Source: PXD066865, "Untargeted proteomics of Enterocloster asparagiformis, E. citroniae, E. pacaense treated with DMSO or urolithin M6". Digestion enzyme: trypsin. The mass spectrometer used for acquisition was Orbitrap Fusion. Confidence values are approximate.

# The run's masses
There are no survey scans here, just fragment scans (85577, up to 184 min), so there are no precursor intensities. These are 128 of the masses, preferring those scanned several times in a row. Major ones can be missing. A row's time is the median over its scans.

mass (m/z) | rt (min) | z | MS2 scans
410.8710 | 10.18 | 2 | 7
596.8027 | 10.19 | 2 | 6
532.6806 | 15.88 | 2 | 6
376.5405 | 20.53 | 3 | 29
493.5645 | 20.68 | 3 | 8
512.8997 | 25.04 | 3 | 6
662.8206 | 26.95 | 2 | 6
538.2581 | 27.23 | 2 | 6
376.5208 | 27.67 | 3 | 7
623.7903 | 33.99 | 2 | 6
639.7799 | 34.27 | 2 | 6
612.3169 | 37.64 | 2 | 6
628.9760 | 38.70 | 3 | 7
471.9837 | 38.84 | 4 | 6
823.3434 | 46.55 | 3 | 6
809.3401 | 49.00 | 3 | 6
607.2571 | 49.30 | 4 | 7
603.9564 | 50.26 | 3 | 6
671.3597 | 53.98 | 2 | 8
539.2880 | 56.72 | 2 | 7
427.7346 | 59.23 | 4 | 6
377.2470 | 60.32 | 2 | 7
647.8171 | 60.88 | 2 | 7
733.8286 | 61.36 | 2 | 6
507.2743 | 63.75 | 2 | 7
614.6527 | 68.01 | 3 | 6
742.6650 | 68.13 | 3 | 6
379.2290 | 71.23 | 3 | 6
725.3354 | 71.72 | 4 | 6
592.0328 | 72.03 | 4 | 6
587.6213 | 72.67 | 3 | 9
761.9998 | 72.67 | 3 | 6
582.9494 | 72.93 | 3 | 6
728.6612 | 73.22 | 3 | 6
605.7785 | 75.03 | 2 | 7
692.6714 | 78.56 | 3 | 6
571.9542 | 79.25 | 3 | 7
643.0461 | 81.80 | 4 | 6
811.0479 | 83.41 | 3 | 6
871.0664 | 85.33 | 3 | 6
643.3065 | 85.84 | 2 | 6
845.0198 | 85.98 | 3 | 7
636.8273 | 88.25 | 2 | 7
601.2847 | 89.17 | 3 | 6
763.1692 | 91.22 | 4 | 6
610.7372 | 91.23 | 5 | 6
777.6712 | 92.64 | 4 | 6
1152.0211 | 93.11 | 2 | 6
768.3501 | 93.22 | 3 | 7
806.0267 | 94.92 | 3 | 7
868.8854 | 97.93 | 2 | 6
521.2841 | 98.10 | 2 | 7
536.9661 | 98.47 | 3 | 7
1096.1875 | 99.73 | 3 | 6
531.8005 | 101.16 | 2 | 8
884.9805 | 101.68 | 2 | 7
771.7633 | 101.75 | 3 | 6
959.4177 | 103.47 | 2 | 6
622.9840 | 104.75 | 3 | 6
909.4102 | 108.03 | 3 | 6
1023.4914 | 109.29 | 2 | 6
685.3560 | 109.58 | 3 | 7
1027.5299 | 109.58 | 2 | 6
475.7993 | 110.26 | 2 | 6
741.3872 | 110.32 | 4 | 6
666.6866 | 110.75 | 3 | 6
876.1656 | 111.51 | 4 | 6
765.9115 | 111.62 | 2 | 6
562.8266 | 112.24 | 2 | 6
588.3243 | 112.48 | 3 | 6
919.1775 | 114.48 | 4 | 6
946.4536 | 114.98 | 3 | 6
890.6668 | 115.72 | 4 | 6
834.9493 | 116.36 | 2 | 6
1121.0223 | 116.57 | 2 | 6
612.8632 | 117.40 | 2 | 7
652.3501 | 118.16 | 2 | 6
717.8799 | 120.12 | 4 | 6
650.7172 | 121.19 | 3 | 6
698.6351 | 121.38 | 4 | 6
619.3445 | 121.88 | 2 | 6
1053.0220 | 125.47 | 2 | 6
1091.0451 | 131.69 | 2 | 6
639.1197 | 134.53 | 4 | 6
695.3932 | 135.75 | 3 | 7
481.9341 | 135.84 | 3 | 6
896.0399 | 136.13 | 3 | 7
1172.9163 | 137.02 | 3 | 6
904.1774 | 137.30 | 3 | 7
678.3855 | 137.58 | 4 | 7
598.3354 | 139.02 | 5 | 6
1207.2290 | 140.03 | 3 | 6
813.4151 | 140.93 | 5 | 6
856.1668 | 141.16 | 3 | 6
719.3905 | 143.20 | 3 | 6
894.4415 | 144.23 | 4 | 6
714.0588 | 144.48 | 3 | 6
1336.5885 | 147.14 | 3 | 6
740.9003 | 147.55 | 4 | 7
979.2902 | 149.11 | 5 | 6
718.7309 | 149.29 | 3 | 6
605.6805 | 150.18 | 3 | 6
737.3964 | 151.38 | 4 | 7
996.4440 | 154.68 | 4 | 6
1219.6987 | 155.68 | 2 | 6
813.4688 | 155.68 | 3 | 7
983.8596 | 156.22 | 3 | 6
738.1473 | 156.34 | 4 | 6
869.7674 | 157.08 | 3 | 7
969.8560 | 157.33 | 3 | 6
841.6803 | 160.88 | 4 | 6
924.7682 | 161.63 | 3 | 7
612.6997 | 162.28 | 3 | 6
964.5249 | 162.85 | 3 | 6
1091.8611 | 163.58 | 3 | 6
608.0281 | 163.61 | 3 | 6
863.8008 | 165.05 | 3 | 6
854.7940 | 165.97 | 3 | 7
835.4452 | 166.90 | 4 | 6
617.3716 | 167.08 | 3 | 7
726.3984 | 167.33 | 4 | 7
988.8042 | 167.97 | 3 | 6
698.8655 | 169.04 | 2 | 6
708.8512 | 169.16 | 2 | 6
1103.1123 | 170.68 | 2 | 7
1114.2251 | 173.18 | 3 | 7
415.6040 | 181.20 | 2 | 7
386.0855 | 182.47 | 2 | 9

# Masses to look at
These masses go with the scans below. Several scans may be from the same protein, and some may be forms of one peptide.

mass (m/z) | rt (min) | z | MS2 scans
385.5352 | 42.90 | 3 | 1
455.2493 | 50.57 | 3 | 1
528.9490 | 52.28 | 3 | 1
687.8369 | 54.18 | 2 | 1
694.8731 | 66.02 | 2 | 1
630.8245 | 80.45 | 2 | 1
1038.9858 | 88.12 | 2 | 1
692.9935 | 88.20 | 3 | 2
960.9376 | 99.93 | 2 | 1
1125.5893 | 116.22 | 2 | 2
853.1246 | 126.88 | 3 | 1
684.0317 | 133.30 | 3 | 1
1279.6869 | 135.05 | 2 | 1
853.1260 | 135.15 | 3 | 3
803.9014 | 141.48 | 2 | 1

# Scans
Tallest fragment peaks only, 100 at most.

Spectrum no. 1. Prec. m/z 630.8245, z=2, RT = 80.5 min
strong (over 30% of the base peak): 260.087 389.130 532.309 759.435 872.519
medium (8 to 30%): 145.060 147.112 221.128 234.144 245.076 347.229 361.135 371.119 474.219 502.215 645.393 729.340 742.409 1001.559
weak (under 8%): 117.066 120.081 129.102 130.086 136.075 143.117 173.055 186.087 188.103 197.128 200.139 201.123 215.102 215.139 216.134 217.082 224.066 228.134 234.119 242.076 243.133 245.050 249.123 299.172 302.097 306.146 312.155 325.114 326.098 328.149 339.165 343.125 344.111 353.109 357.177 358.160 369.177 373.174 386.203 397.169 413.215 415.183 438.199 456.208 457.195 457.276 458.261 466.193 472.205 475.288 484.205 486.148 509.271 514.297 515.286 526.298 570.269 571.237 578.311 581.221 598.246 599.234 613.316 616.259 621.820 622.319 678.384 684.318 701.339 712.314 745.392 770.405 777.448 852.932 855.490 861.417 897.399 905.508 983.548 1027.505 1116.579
Proposed peptide: SGDEINIGQLSK
Estimated confidence: 0.99
From: Ferrous iron transport protein B (feoB, C0CYG1, [Clostridium] asparagiforme)
Matched peaks:
- y1, 147.112
- y2, 234.144
- y3, 347.229
- y4, 475.288
- y5, 532.309
- y6, 645.393
- y7, 759.435
- y8, 872.519
- y9, 1001.559
- y10, 1116.579
- b2, 145.060
- b3, 260.087
- b4, 389.130
- b5, 502.215
- b6, 616.259
- b7, 729.340
- b10, 1027.505
- y1-H2O, 129.102
- y1-NH3, 130.086
- y2-H2O, 216.134
- y4-H2O, 457.276
- y4-NH3, 458.261
- y5-H2O, 514.297
- y5-NH3, 515.286
- y7-NH3, 742.409
- y8-NH3, 855.490
- y9-H2O, 983.548
- b3-H2O, 242.076
- b4-H2O, 371.119
- b5-H2O, 484.205
- b6-H2O, 598.246
- b6-NH3, 599.234
- b7-NH3, 712.314
- b9-NH3, 897.399
- a2, 117.066
- a4, 361.135
- a5, 474.219
- precursor-H2O++, 621.820
- internal GD, 173.055
- internal GQ, 186.087
- internal IN-CO, 200.139
- internal LS, 201.123
- internal EI-CO, 215.139
- internal DE-CO, 217.082
- internal IN, 228.134
- internal EI, 243.133
- internal DE, 245.076
- internal IGQ, 299.172
- internal GDE, 302.097
- internal EIN-H2O, 339.165
- internal EIN, 357.177
- internal DEI, 358.160
- internal GQLS, 386.203
- internal NIGQ, 413.215
- internal GDEI, 415.183
- internal DEIN, 472.205
- precursor-H2O++ isotope, 622.319

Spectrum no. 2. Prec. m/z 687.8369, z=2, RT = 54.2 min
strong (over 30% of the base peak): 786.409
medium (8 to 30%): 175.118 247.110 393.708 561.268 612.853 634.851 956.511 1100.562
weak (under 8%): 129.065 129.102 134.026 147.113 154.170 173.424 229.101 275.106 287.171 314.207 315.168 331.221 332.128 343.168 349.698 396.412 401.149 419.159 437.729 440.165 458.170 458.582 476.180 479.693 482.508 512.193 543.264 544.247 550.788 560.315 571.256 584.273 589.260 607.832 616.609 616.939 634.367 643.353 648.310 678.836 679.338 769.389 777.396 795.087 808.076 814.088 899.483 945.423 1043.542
Proposed peptide: C[+58.0055]LGSGIPEEQKR
Estimated confidence: 0.90
From: Ferrous iron transport protein B (feoB, C0CYG1, [Clostridium] asparagiforme)
Matched peaks:
- y1, 175.118
- y4, 560.315
- y6, 786.409
- y6++, 393.708
- y7, 899.483
- y8, 956.511
- y9, 1043.542
- y10, 1100.562
- y10++, 550.788
- b2, 275.106
- b3, 332.128
- b4, 419.159
- b5, 476.180
- b6, 589.260
- y6-NH3, 769.389
- b4-H2O, 401.149
- b5-H2O, 458.170
- b6-H2O, 571.256
- a1, 134.026
- a2, 247.110
- a6, 561.268
- precursor-H2O++, 678.836
- internal LGSG, 315.168
- precursor-H2O++ isotope, 679.338

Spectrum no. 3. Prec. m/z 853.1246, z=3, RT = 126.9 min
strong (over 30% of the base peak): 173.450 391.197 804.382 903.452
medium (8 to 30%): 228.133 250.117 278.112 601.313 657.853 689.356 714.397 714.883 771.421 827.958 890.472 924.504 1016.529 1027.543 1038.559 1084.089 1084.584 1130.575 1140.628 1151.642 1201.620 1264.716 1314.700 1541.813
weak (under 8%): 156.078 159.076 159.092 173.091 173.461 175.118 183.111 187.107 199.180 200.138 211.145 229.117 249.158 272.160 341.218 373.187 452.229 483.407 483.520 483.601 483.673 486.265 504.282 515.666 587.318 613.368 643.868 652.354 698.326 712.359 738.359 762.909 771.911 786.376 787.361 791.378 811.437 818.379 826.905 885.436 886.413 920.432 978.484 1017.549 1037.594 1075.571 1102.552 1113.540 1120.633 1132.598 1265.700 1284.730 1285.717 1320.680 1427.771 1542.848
Proposed peptide: NYLITERPDVILNIVDGTNLER
Estimated confidence: 0.99
From: Ferrous iron transport protein B (feoB, C0CYG1, [Clostridium] asparagiforme)
Matched peaks:
- y1, 175.118
- y6, 689.356
- y7, 804.382
- y8, 903.452
- y8++, 452.229
- y9, 1016.529
- y10, 1130.575
- y18++, 1027.543
- y19++, 1084.089
- y20++, 1140.628
- b2, 278.112
- b3, 391.197
- b4, 504.282
- b7, 890.472
- b9, 1102.552
- b10, 1201.620
- b10++, 601.313
- b11, 1314.700
- b11++, 657.853
- b12, 1427.771
- b12++, 714.397
- b13, 1541.813
- b13++, 771.421
- b14++, 827.958
- y7-H2O, 786.376
- y7-NH3, 787.361
- y8-H2O, 885.436
- y10-NH3, 1113.540
- y19-NH3++, 1075.571
- b3-H2O, 373.187
- b4-H2O, 486.265
- b5-H2O, 587.318
- b13-NH3++, 762.909
- a2, 250.117
- internal GT, 159.076
- internal LN-CO, 200.138
- internal LN, 228.133
- internal ILN, 341.218
- y19++ isotope, 1084.584

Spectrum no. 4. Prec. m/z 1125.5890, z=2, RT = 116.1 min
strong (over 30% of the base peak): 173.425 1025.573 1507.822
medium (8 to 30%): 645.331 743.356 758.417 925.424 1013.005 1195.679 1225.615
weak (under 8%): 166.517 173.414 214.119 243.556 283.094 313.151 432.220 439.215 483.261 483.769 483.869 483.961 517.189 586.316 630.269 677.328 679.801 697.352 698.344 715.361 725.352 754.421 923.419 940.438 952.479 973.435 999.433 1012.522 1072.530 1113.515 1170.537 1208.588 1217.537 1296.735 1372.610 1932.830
Proposed peptide: IIGN[Deamidated]GSAEPNTGIPGIIGGVGAER
Estimated confidence: 0.75
Other contenders: anything else (confidence 0.25)
From: Selenium-dependent molybdenum cofactor biosynthesis protein YqeB (yqeB, A0ABV1DFD7, Enterocloster hominis), if the peptide is right
Matched peaks:
- y4, 432.220
- y7, 645.331
- y8, 758.417
- y11, 1025.573
- y13, 1195.679
- y14, 1296.735
- y16, 1507.822
- y16++, 754.421
- b8, 743.356
- b13, 1225.615
- b5-NH3, 439.215
- b8-H2O, 725.352
- b13-NH3, 1208.588
- a8, 715.361
- internal GGV, 214.119
- internal PNT, 313.151

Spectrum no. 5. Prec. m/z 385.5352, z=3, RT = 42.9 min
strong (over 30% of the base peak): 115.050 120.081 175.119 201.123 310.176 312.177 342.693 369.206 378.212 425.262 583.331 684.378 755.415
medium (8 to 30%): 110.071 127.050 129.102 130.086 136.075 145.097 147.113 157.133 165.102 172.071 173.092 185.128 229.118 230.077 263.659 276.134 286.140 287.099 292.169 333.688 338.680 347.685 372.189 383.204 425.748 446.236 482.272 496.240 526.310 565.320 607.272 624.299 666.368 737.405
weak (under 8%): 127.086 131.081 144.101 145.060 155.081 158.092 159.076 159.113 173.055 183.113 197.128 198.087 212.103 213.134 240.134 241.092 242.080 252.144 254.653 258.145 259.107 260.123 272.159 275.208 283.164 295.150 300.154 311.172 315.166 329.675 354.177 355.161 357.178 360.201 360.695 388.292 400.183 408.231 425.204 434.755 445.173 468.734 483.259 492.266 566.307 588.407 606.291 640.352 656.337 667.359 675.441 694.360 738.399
Proposed peptide: GGGDIATGTIHR
Estimated confidence: 0.99
From: Selenium-dependent molybdenum cofactor biosynthesis protein YqeB (yqeB, A0ABV1DFD7, Enterocloster hominis)
Matched peaks:
- y1, 175.119
- y2, 312.177
- y3, 425.262
- y3++, 213.134
- y4, 526.310
- y4++, 263.659
- y5, 583.331
- y5++, 292.169
- y6, 684.378
- y6++, 342.693
- y7, 755.415
- y7++, 378.212
- y8++, 434.755
- y9++, 492.266
- b2, 115.050
- b3, 172.071
- b4, 287.099
- b5, 400.183
- y1-NH3, 158.092
- y2-NH3, 295.150
- y3-NH3, 408.231
- y4-H2O++, 254.653
- y5-H2O, 565.320
- y5-NH3, 566.307
- y5-H2O++, 283.164
- y6-H2O, 666.368
- y6-H2O++, 333.688
- y7-H2O, 737.405
- y7-H2O++, 369.206
- y8-H2O++, 425.748
- y9-H2O++, 483.259
- a5, 372.189
- internal TG-CO, 131.081
- internal GD-CO, 145.060
- internal AT-CO, 145.097
- internal AT-H2O, 155.081
- internal IA-CO, 157.133
- internal TG, 159.076
- internal GD, 173.055
- internal AT, 173.092
- internal IA, 185.128
- internal DI-CO, 201.123
- internal DI, 229.118
- internal GGD, 230.077
- internal TGT, 260.123
- internal GTI, 272.159
- internal GDI, 286.140
- internal DIA, 300.154
- internal GDIA, 357.178
- H immonium, 110.071

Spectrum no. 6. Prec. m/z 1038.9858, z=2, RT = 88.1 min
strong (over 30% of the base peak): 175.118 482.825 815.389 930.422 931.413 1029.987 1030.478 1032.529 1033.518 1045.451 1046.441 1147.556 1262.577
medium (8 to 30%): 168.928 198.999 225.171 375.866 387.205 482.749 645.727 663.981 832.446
Proposed peptide: RTEEALDDDAESIITNER
Estimated confidence: 0.90
From: Ferrous iron transport protein B (feoB, C0CYG1, [Clostridium] asparagiforme)
Matched peaks:
- y1, 175.118
- y7, 832.446
- y9, 1032.529
- y10, 1147.556
- y11, 1262.577
- b3, 387.205
- b7, 815.389
- b8, 930.422
- b9, 1045.451
- precursor-H2O++, 1029.987
- precursor-NH3++, 1030.478

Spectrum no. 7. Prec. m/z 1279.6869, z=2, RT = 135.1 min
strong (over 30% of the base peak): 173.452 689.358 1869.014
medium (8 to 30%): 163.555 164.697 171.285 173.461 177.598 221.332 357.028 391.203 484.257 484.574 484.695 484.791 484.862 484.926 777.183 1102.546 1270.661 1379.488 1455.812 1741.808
Proposed peptide: NYLITERPDVILNIVDGTNLER as its M+1 isotope
Estimated confidence: 0.60
Other contenders: anything else (confidence 0.40)
From: Ferrous iron transport protein B (feoB, C0CYG1, [Clostridium] asparagiforme), if the peptide is right
Matched peaks:
- y6, 689.358
- y13, 1455.812
- b3, 391.203
- b9, 1102.546
- b16, 1869.014
- precursor-NH3++, 1270.661

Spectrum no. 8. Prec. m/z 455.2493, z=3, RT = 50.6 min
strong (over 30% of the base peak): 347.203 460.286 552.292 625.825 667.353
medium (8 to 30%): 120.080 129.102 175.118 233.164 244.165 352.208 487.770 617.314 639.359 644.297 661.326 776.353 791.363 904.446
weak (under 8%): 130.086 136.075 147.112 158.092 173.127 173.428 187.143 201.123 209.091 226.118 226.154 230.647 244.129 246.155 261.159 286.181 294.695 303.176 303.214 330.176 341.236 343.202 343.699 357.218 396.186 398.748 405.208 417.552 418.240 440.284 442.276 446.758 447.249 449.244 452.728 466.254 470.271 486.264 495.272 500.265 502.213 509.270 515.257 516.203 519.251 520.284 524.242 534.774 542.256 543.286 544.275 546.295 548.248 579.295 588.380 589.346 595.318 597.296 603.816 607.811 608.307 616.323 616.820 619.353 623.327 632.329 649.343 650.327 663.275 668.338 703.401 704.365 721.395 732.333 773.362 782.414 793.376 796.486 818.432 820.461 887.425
Proposed peptide: LFERDDKITAR
Estimated confidence: 0.99
From: Ferrous iron transport protein B (feoB, C0CYG1, [Clostridium] asparagiforme)
Matched peaks:
- y1, 175.118
- y2, 246.155
- y3, 347.203
- y4, 460.286
- y4++, 230.647
- y5, 588.380
- y5++, 294.695
- y6, 703.401
- y6++, 352.208
- y7, 818.432
- y8++, 487.770
- y9++, 552.292
- y10++, 625.825
- y10+++, 417.552
- b2, 261.159
- b4, 546.295
- b5, 661.326
- b6, 776.353
- b7, 904.446
- b7++, 452.728
- b8++, 509.270
- y1-NH3, 158.092
- y3-NH3, 330.176
- y4-H2O, 442.276
- y5-NH3++, 286.181
- y6-H2O++, 343.202
- y9-H2O++, 543.286
- y10-H2O++, 616.820
- y10-NH3++, 617.314
- b5-NH3, 644.297
- b7-NH3, 887.425
- b8-H2O++, 500.265
- a2, 233.164
- precursor-H2O+++, 449.244
- internal DK, 244.129
- internal RDDK, 515.257
- internal ERDD, 516.203
- internal FERD, 548.248
- F immonium, 120.080

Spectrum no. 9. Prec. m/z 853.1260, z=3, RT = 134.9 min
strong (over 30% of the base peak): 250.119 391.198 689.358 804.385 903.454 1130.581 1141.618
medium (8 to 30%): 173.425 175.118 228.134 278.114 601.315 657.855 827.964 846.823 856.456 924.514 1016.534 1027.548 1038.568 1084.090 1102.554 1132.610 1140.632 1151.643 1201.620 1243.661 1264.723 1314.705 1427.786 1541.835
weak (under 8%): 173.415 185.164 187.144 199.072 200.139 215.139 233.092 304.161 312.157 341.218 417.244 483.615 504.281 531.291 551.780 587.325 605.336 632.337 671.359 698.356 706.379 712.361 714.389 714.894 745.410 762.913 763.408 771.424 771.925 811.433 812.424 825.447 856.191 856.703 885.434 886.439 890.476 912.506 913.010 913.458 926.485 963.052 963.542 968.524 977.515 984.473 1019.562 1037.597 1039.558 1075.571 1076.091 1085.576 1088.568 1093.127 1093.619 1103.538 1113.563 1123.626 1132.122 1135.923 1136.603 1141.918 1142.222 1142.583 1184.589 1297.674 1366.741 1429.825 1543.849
The same precursor as scan 3, but 8 min later. Shared peaks include scan 3's y6, y7, y8, y9, y10, y18++, y19++ and y20++.
Proposed peptide: NYLITERPDVILNIVDGTNLER
Estimated confidence: 0.99
From: Ferrous iron transport protein B (feoB, C0CYG1, [Clostridium] asparagiforme)
Matched peaks:
- y1, 175.118
- y2, 304.161
- y3, 417.244
- y4, 531.291
- y5, 632.337
- y6, 689.358
- y7, 804.385
- y8, 903.454
- y9, 1016.534
- y10, 1130.581
- y11, 1243.661
- y16++, 912.506
- y18++, 1027.548
- y19++, 1084.090
- y20++, 1140.632
- b2, 278.114
- b3, 391.198
- b4, 504.281
- b5, 605.336
- b7, 890.476
- b9, 1102.554
- b9++, 551.780
- b10, 1201.620
- b10++, 601.315
- b11, 1314.705
- b11++, 657.855
- b12, 1427.786
- b13, 1541.835
- b13++, 771.424
- b14++, 827.964
- y10-NH3, 1113.563
- y15-H2O++, 825.447
- y19-NH3++, 1075.571
- y20-NH3++, 1132.122
- b5-H2O, 587.325
- b10-NH3, 1184.589
- b11-NH3, 1297.674
- b13-NH3++, 762.913
- a2, 250.119
- internal IT-CO, 187.144
- internal LN-CO, 200.139
- internal IT, 215.139
- internal LN, 228.134
- internal PDV, 312.157
- internal ILN, 341.218
- b13++ isotope, 771.925
- y16++ isotope, 913.010

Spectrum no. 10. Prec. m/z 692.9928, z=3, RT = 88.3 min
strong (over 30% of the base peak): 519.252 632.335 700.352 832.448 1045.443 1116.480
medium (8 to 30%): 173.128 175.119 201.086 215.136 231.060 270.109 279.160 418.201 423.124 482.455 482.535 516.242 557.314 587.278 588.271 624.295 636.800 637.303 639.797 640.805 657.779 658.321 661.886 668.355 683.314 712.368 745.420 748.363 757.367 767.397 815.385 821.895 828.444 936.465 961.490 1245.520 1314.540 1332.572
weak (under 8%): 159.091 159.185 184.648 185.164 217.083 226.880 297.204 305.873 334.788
Same neutral mass as scan 6, at another charge and at about the same time. Shared peaks include scan 6's b7, b9, y1 and y7.
Proposed peptide: RTEEALDDDAESIITNER
Estimated confidence: 0.99
From: Ferrous iron transport protein B (feoB, C0CYG1, [Clostridium] asparagiforme)
Matched peaks:
- y1, 175.119
- y3, 418.201
- y4, 519.252
- y5, 632.335
- y6, 745.420
- y7, 832.448
- y8, 961.490
- b4, 516.242
- b5, 587.278
- b7, 815.385
- b9, 1045.443
- b10, 1116.480
- b11, 1245.520
- b12-H2O, 1314.540
- b12-H2O++, 657.779
- internal EA, 201.086
- internal ES, 217.083
- internal DD, 231.060

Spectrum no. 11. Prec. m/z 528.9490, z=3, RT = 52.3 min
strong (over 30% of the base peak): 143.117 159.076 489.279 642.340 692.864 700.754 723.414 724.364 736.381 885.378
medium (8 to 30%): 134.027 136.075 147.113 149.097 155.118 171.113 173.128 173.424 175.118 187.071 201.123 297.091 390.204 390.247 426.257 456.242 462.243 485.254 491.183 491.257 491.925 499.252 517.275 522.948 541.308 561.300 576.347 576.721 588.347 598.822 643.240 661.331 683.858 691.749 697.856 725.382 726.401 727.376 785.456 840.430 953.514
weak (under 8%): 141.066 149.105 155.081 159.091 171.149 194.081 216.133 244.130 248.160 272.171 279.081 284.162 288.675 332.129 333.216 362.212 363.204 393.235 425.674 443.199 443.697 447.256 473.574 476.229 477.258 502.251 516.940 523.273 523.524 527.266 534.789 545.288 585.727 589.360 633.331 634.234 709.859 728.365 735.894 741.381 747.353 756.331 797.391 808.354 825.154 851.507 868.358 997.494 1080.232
Proposed peptide: LSTSDKIDHVVTNR
Estimated confidence: 0.99
From: Ferrous iron transport protein B (feoB, C0CYG1, [Clostridium] asparagiforme)
Matched peaks:
- y1, 175.118
- y3, 390.204
- y4, 489.279
- y5, 588.347
- y6++, 363.204
- y7, 840.430
- y8, 953.514
- y8++, 477.258
- y9++, 541.308
- y10++, 598.822
- y11++, 642.340
- y12++, 692.864
- y12+++, 462.243
- y13++, 736.381
- y13+++, 491.257
- b2, 201.123
- b9, 997.494
- b9++, 499.252
- y11-H2O++, 633.331
- y12-H2O++, 683.858
- y13-H2O++, 727.376
- b3-H2O, 284.162
- a2, 173.128
- precursor-H2O+++, 522.948
- precursor-NH3+++, 523.273

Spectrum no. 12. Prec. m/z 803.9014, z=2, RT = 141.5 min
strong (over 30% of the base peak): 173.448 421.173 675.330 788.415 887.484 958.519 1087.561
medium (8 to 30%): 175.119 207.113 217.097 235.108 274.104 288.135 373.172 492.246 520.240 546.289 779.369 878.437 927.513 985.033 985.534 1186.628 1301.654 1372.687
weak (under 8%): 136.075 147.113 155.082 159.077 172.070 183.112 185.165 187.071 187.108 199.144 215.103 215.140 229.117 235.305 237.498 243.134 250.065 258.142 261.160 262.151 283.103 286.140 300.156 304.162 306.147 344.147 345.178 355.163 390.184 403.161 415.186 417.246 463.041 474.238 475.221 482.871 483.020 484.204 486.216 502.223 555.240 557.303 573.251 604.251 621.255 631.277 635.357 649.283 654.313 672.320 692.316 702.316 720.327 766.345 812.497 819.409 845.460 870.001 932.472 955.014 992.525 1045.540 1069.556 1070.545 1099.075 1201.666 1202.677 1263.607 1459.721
Proposed peptide: FSADVEAVLEEIER
Estimated confidence: 0.99
From: Ferrous iron transport protein B (feoB, C0CYG1, [Clostridium] asparagiforme)
Matched peaks:
- y1, 175.119
- y2, 304.162
- y3, 417.246
- y4, 546.289
- y5, 675.330
- y6, 788.415
- y7, 887.484
- y8, 958.519
- y9, 1087.561
- y10, 1186.628
- y11, 1301.654
- y12, 1372.687
- y13, 1459.721
- b2, 235.108
- b3, 306.147
- b4, 421.173
- b5, 520.240
- b6, 649.283
- b7, 720.327
- b9, 932.472
- y9-H2O, 1069.556
- y9-NH3, 1070.545
- b2-H2O, 217.097
- b3-H2O, 288.135
- b4-H2O, 403.161
- b6-H2O, 631.277
- b7-H2O, 702.316
- a2, 207.113
- a5, 492.246
- internal SA, 159.077
- internal AD, 187.071
- internal DV-CO, 187.108
- internal DV, 215.103
- internal LE-CO, 215.140
- internal VE, 229.117
- internal LE, 243.134
- internal SAD, 274.104
- internal ADV, 286.140
- internal VEA, 300.156
- internal DVE, 344.147
- internal SADV, 373.172
- internal ADVE, 415.186

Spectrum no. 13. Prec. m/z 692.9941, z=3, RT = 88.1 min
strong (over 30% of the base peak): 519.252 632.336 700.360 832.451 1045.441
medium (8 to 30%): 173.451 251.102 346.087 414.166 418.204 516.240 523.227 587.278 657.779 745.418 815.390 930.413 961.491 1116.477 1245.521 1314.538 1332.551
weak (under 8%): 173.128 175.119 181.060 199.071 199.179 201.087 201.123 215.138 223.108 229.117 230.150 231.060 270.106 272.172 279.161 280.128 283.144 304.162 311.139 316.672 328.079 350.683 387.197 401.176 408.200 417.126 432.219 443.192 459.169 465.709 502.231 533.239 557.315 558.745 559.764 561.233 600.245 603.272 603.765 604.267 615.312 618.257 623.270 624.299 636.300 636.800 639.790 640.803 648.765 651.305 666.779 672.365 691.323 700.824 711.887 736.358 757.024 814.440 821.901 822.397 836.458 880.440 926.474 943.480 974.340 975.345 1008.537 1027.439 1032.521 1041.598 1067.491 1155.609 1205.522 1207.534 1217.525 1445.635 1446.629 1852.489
Same neutral mass as scan 6, in a different charge state and at about the same time. The peaks in common include that scan's b3, b7, b8, b9, y1, y7 and y9.
Proposed peptide: RTEEALDDDAESIITNER
Estimated confidence: 0.99
From: Ferrous iron transport protein B (feoB, C0CYG1, [Clostridium] asparagiforme)
Matched peaks:
- y1, 175.119
- y2, 304.162
- y3, 418.204
- y4, 519.252
- y5, 632.336
- y5++, 316.672
- y6, 745.418
- y7, 832.451
- y8, 961.491
- y9, 1032.521
- b3, 387.197
- b4, 516.240
- b5, 587.278
- b6, 700.360
- b6++, 350.683
- b7, 815.390
- b7++, 408.200
- b8, 930.413
- b8++, 465.709
- b9, 1045.441
- b9++, 523.227
- b10, 1116.477
- b10++, 558.745
- b11, 1245.521
- b11++, 623.270
- b12, 1332.551
- b12++, 666.779
- b13, 1445.635
- y3-NH3, 401.176
- y4-NH3, 502.231
- y5-NH3, 615.312
- y7-H2O, 814.440
- y8-H2O, 943.480
- b9-H2O, 1027.439
- b12-H2O, 1314.538
- b12-H2O++, 657.779
- a6, 672.365
- a11, 1217.525
- internal SI-CO, 173.128
- internal EA, 201.087
- internal SI, 201.123
- internal IT, 215.138
- internal LD, 229.117
- internal DD, 231.060
- internal DDD, 346.087
- internal DDDA, 417.126
- internal LDDD, 459.169
- b13 isotope, 1446.629

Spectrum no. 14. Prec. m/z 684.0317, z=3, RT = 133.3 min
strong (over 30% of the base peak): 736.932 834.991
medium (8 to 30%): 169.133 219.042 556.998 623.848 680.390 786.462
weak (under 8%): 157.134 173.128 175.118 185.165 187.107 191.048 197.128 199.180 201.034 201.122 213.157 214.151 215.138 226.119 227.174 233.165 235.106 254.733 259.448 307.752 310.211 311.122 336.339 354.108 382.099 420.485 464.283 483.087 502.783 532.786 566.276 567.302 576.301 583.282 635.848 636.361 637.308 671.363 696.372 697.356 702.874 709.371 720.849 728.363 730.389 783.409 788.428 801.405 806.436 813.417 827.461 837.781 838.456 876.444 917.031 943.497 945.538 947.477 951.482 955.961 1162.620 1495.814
Proposed peptide: C[+58.0055]GYPVLILETGFPSAIRR
Estimated confidence: 0.90
From: Selenium-dependent molybdenum cofactor biosynthesis protein YqeB (yqeB, A0ABV1DFD7, Enterocloster hominis)
Matched peaks:
- y1, 175.118
- y9++, 502.783
- y10++, 567.302
- y11++, 623.848
- y12++, 680.390
- y13++, 736.932
- y14++, 786.462
- y15++, 834.991
- y15+++, 556.998
- b2, 219.042
- b2-H2O, 201.034
- a2, 191.048
- a3, 354.108
- internal PV-CO, 169.133
- internal VL-CO, 185.165
- internal PV, 197.128
- internal LI-CO, 199.180
- internal VL, 213.157
- internal LI, 227.174
- internal PVL, 310.211

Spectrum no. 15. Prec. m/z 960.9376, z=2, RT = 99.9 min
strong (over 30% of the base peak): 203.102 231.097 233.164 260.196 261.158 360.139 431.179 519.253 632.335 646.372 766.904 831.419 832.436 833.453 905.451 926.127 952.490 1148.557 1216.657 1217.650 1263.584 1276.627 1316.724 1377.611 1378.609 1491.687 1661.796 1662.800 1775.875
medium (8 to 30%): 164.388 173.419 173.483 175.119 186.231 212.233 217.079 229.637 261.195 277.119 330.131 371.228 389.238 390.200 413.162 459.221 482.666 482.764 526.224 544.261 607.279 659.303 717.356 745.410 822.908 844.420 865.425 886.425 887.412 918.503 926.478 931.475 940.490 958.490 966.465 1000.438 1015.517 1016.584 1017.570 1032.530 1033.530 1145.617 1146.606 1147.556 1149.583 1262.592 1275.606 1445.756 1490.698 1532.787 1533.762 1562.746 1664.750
Relative to scan 10, the neutral mass is about 156.10 Da lighter. Shared peaks include scan 10's y1, y4 and y5. Moved by the same mass: that scan's b4 to 360.139 (b3 here), b5 to 431.179 (b4 here).
Proposed peptide: TEEALDDDAESIITNER
Estimated confidence: 0.99
From: Ferrous iron transport protein B (feoB, C0CYG1, [Clostridium] asparagiforme)
Matched peaks:
- y1, 175.119
- y4, 519.253
- y5, 632.335
- y9, 1032.530
- y10, 1147.556
- y11, 1262.592
- y12, 1377.611
- y13, 1490.698
- b2, 231.097
- b3, 360.139
- b4, 431.179
- b5, 544.261
- b4-H2O, 413.162
- a2, 203.102
- internal EEA, 330.131
- y9 isotope, 1033.530
Probable co-eluting peptide: LFESEVAEVRDGTVEIK, 2+, precursor 961.00. Ions: y2 260.196, b2 261.158, y3 389.238, b3 390.200, y6 646.372, y10 1145.617, y11 1216.657, b15 1661.796

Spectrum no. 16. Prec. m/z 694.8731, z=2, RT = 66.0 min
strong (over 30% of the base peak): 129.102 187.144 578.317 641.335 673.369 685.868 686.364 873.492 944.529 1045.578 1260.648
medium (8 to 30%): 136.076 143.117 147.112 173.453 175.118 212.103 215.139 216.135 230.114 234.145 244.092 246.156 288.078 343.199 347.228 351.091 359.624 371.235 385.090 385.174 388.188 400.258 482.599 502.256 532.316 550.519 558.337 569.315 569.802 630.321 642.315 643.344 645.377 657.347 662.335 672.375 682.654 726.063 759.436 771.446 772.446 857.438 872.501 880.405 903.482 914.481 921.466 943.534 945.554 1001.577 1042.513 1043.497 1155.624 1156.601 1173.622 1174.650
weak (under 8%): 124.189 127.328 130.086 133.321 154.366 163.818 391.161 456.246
Relative to scan 1, this peptide measures about 128.10 Da heavier. Recurring here: scan 1's y1, y2, y3, y5, y7 and y9. Moved by the same mass: that scan's b3 to 388.188 (b4 here), b5 to 630.321 (b6 here), b7 to 857.438 (b8 here).
Proposed peptide: KSGDEINIGQLSK
Estimated confidence: 0.99
From: Ferrous iron transport protein B (feoB, C0CYG1, [Clostridium] asparagiforme)
Matched peaks:
- y1, 147.112
- y2, 234.145
- y3, 347.228
- y5, 532.316
- y7, 759.436
- y9, 1001.577
- y11, 1173.622
- y12, 1260.648
- b2, 216.135
- b4, 388.188
- b6, 630.321
- b8, 857.438
- b10, 1042.513
- y1-H2O, 129.102
- y1-NH3, 130.086
- y11-NH3, 1156.601
- b11-NH3++, 569.802
- precursor-H2O++, 685.868
- precursor-NH3++, 686.364
Probable co-eluting peptide: TIQTATVNAQIAR, 2+, precursor 693.89. Ions: y1 175.118, b2 215.139, y2 246.156, b3 343.199, y5 558.337, y7 771.446, y8 872.501, y9 943.534

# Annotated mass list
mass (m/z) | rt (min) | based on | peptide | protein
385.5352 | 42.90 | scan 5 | GGGDIATGTIHR | yqeB
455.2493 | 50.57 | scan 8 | LFERDDKITAR | feoB
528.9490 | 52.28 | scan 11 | LSTSDKIDHVVTNR | feoB
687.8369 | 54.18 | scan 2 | C[+58.0055]LGSGIPEEQKR | feoB
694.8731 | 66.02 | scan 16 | KSGDEINIGQLSK | feoB
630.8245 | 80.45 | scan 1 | SGDEINIGQLSK | feoB
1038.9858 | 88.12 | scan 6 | RTEEALDDDAESIITNER | feoB
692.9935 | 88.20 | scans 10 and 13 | RTEEALDDDAESIITNER | feoB
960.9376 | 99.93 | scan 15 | TEEALDDDAESIITNER | feoB
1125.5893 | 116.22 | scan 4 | IIGN[Deamidated]GSAEPNTGIPGIIGGVGAER (uncertain) | yqeB, if the peptide is right
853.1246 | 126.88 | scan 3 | NYLITERPDVILNIVDGTNLER | feoB
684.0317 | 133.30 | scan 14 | C[+58.0055]GYPVLILETGFPSAIRR | yqeB
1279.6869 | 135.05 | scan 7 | NYLITERPDVILNIVDGTNLER as its M+1 isotope (uncertain) | feoB, if the peptide is right
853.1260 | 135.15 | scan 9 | NYLITERPDVILNIVDGTNLER | feoB
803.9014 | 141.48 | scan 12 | FSADVEAVLEEIER | feoB

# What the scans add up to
- Scans 1, 2, 3, 6, 8, 9, 10, 11, 12, 13, 15 and 16: 9 peptides of Ferrous iron transport protein B (feoB, C0CYG1, [Clostridium] asparagiforme). These scans cover residues 73-94, 121-133, 173-198, 204-214, 227-244 and 264-277 of its 724 residues. Scan 7 may belong here too.
- Scans 5 and 14: 2 peptides of Selenium-dependent molybdenum cofactor biosynthesis protein YqeB (yqeB, A0ABV1DFD7, Enterocloster hominis). These scans cover residues 13-24 and 28-45 of its 275 residues. Scan 4 may belong here too.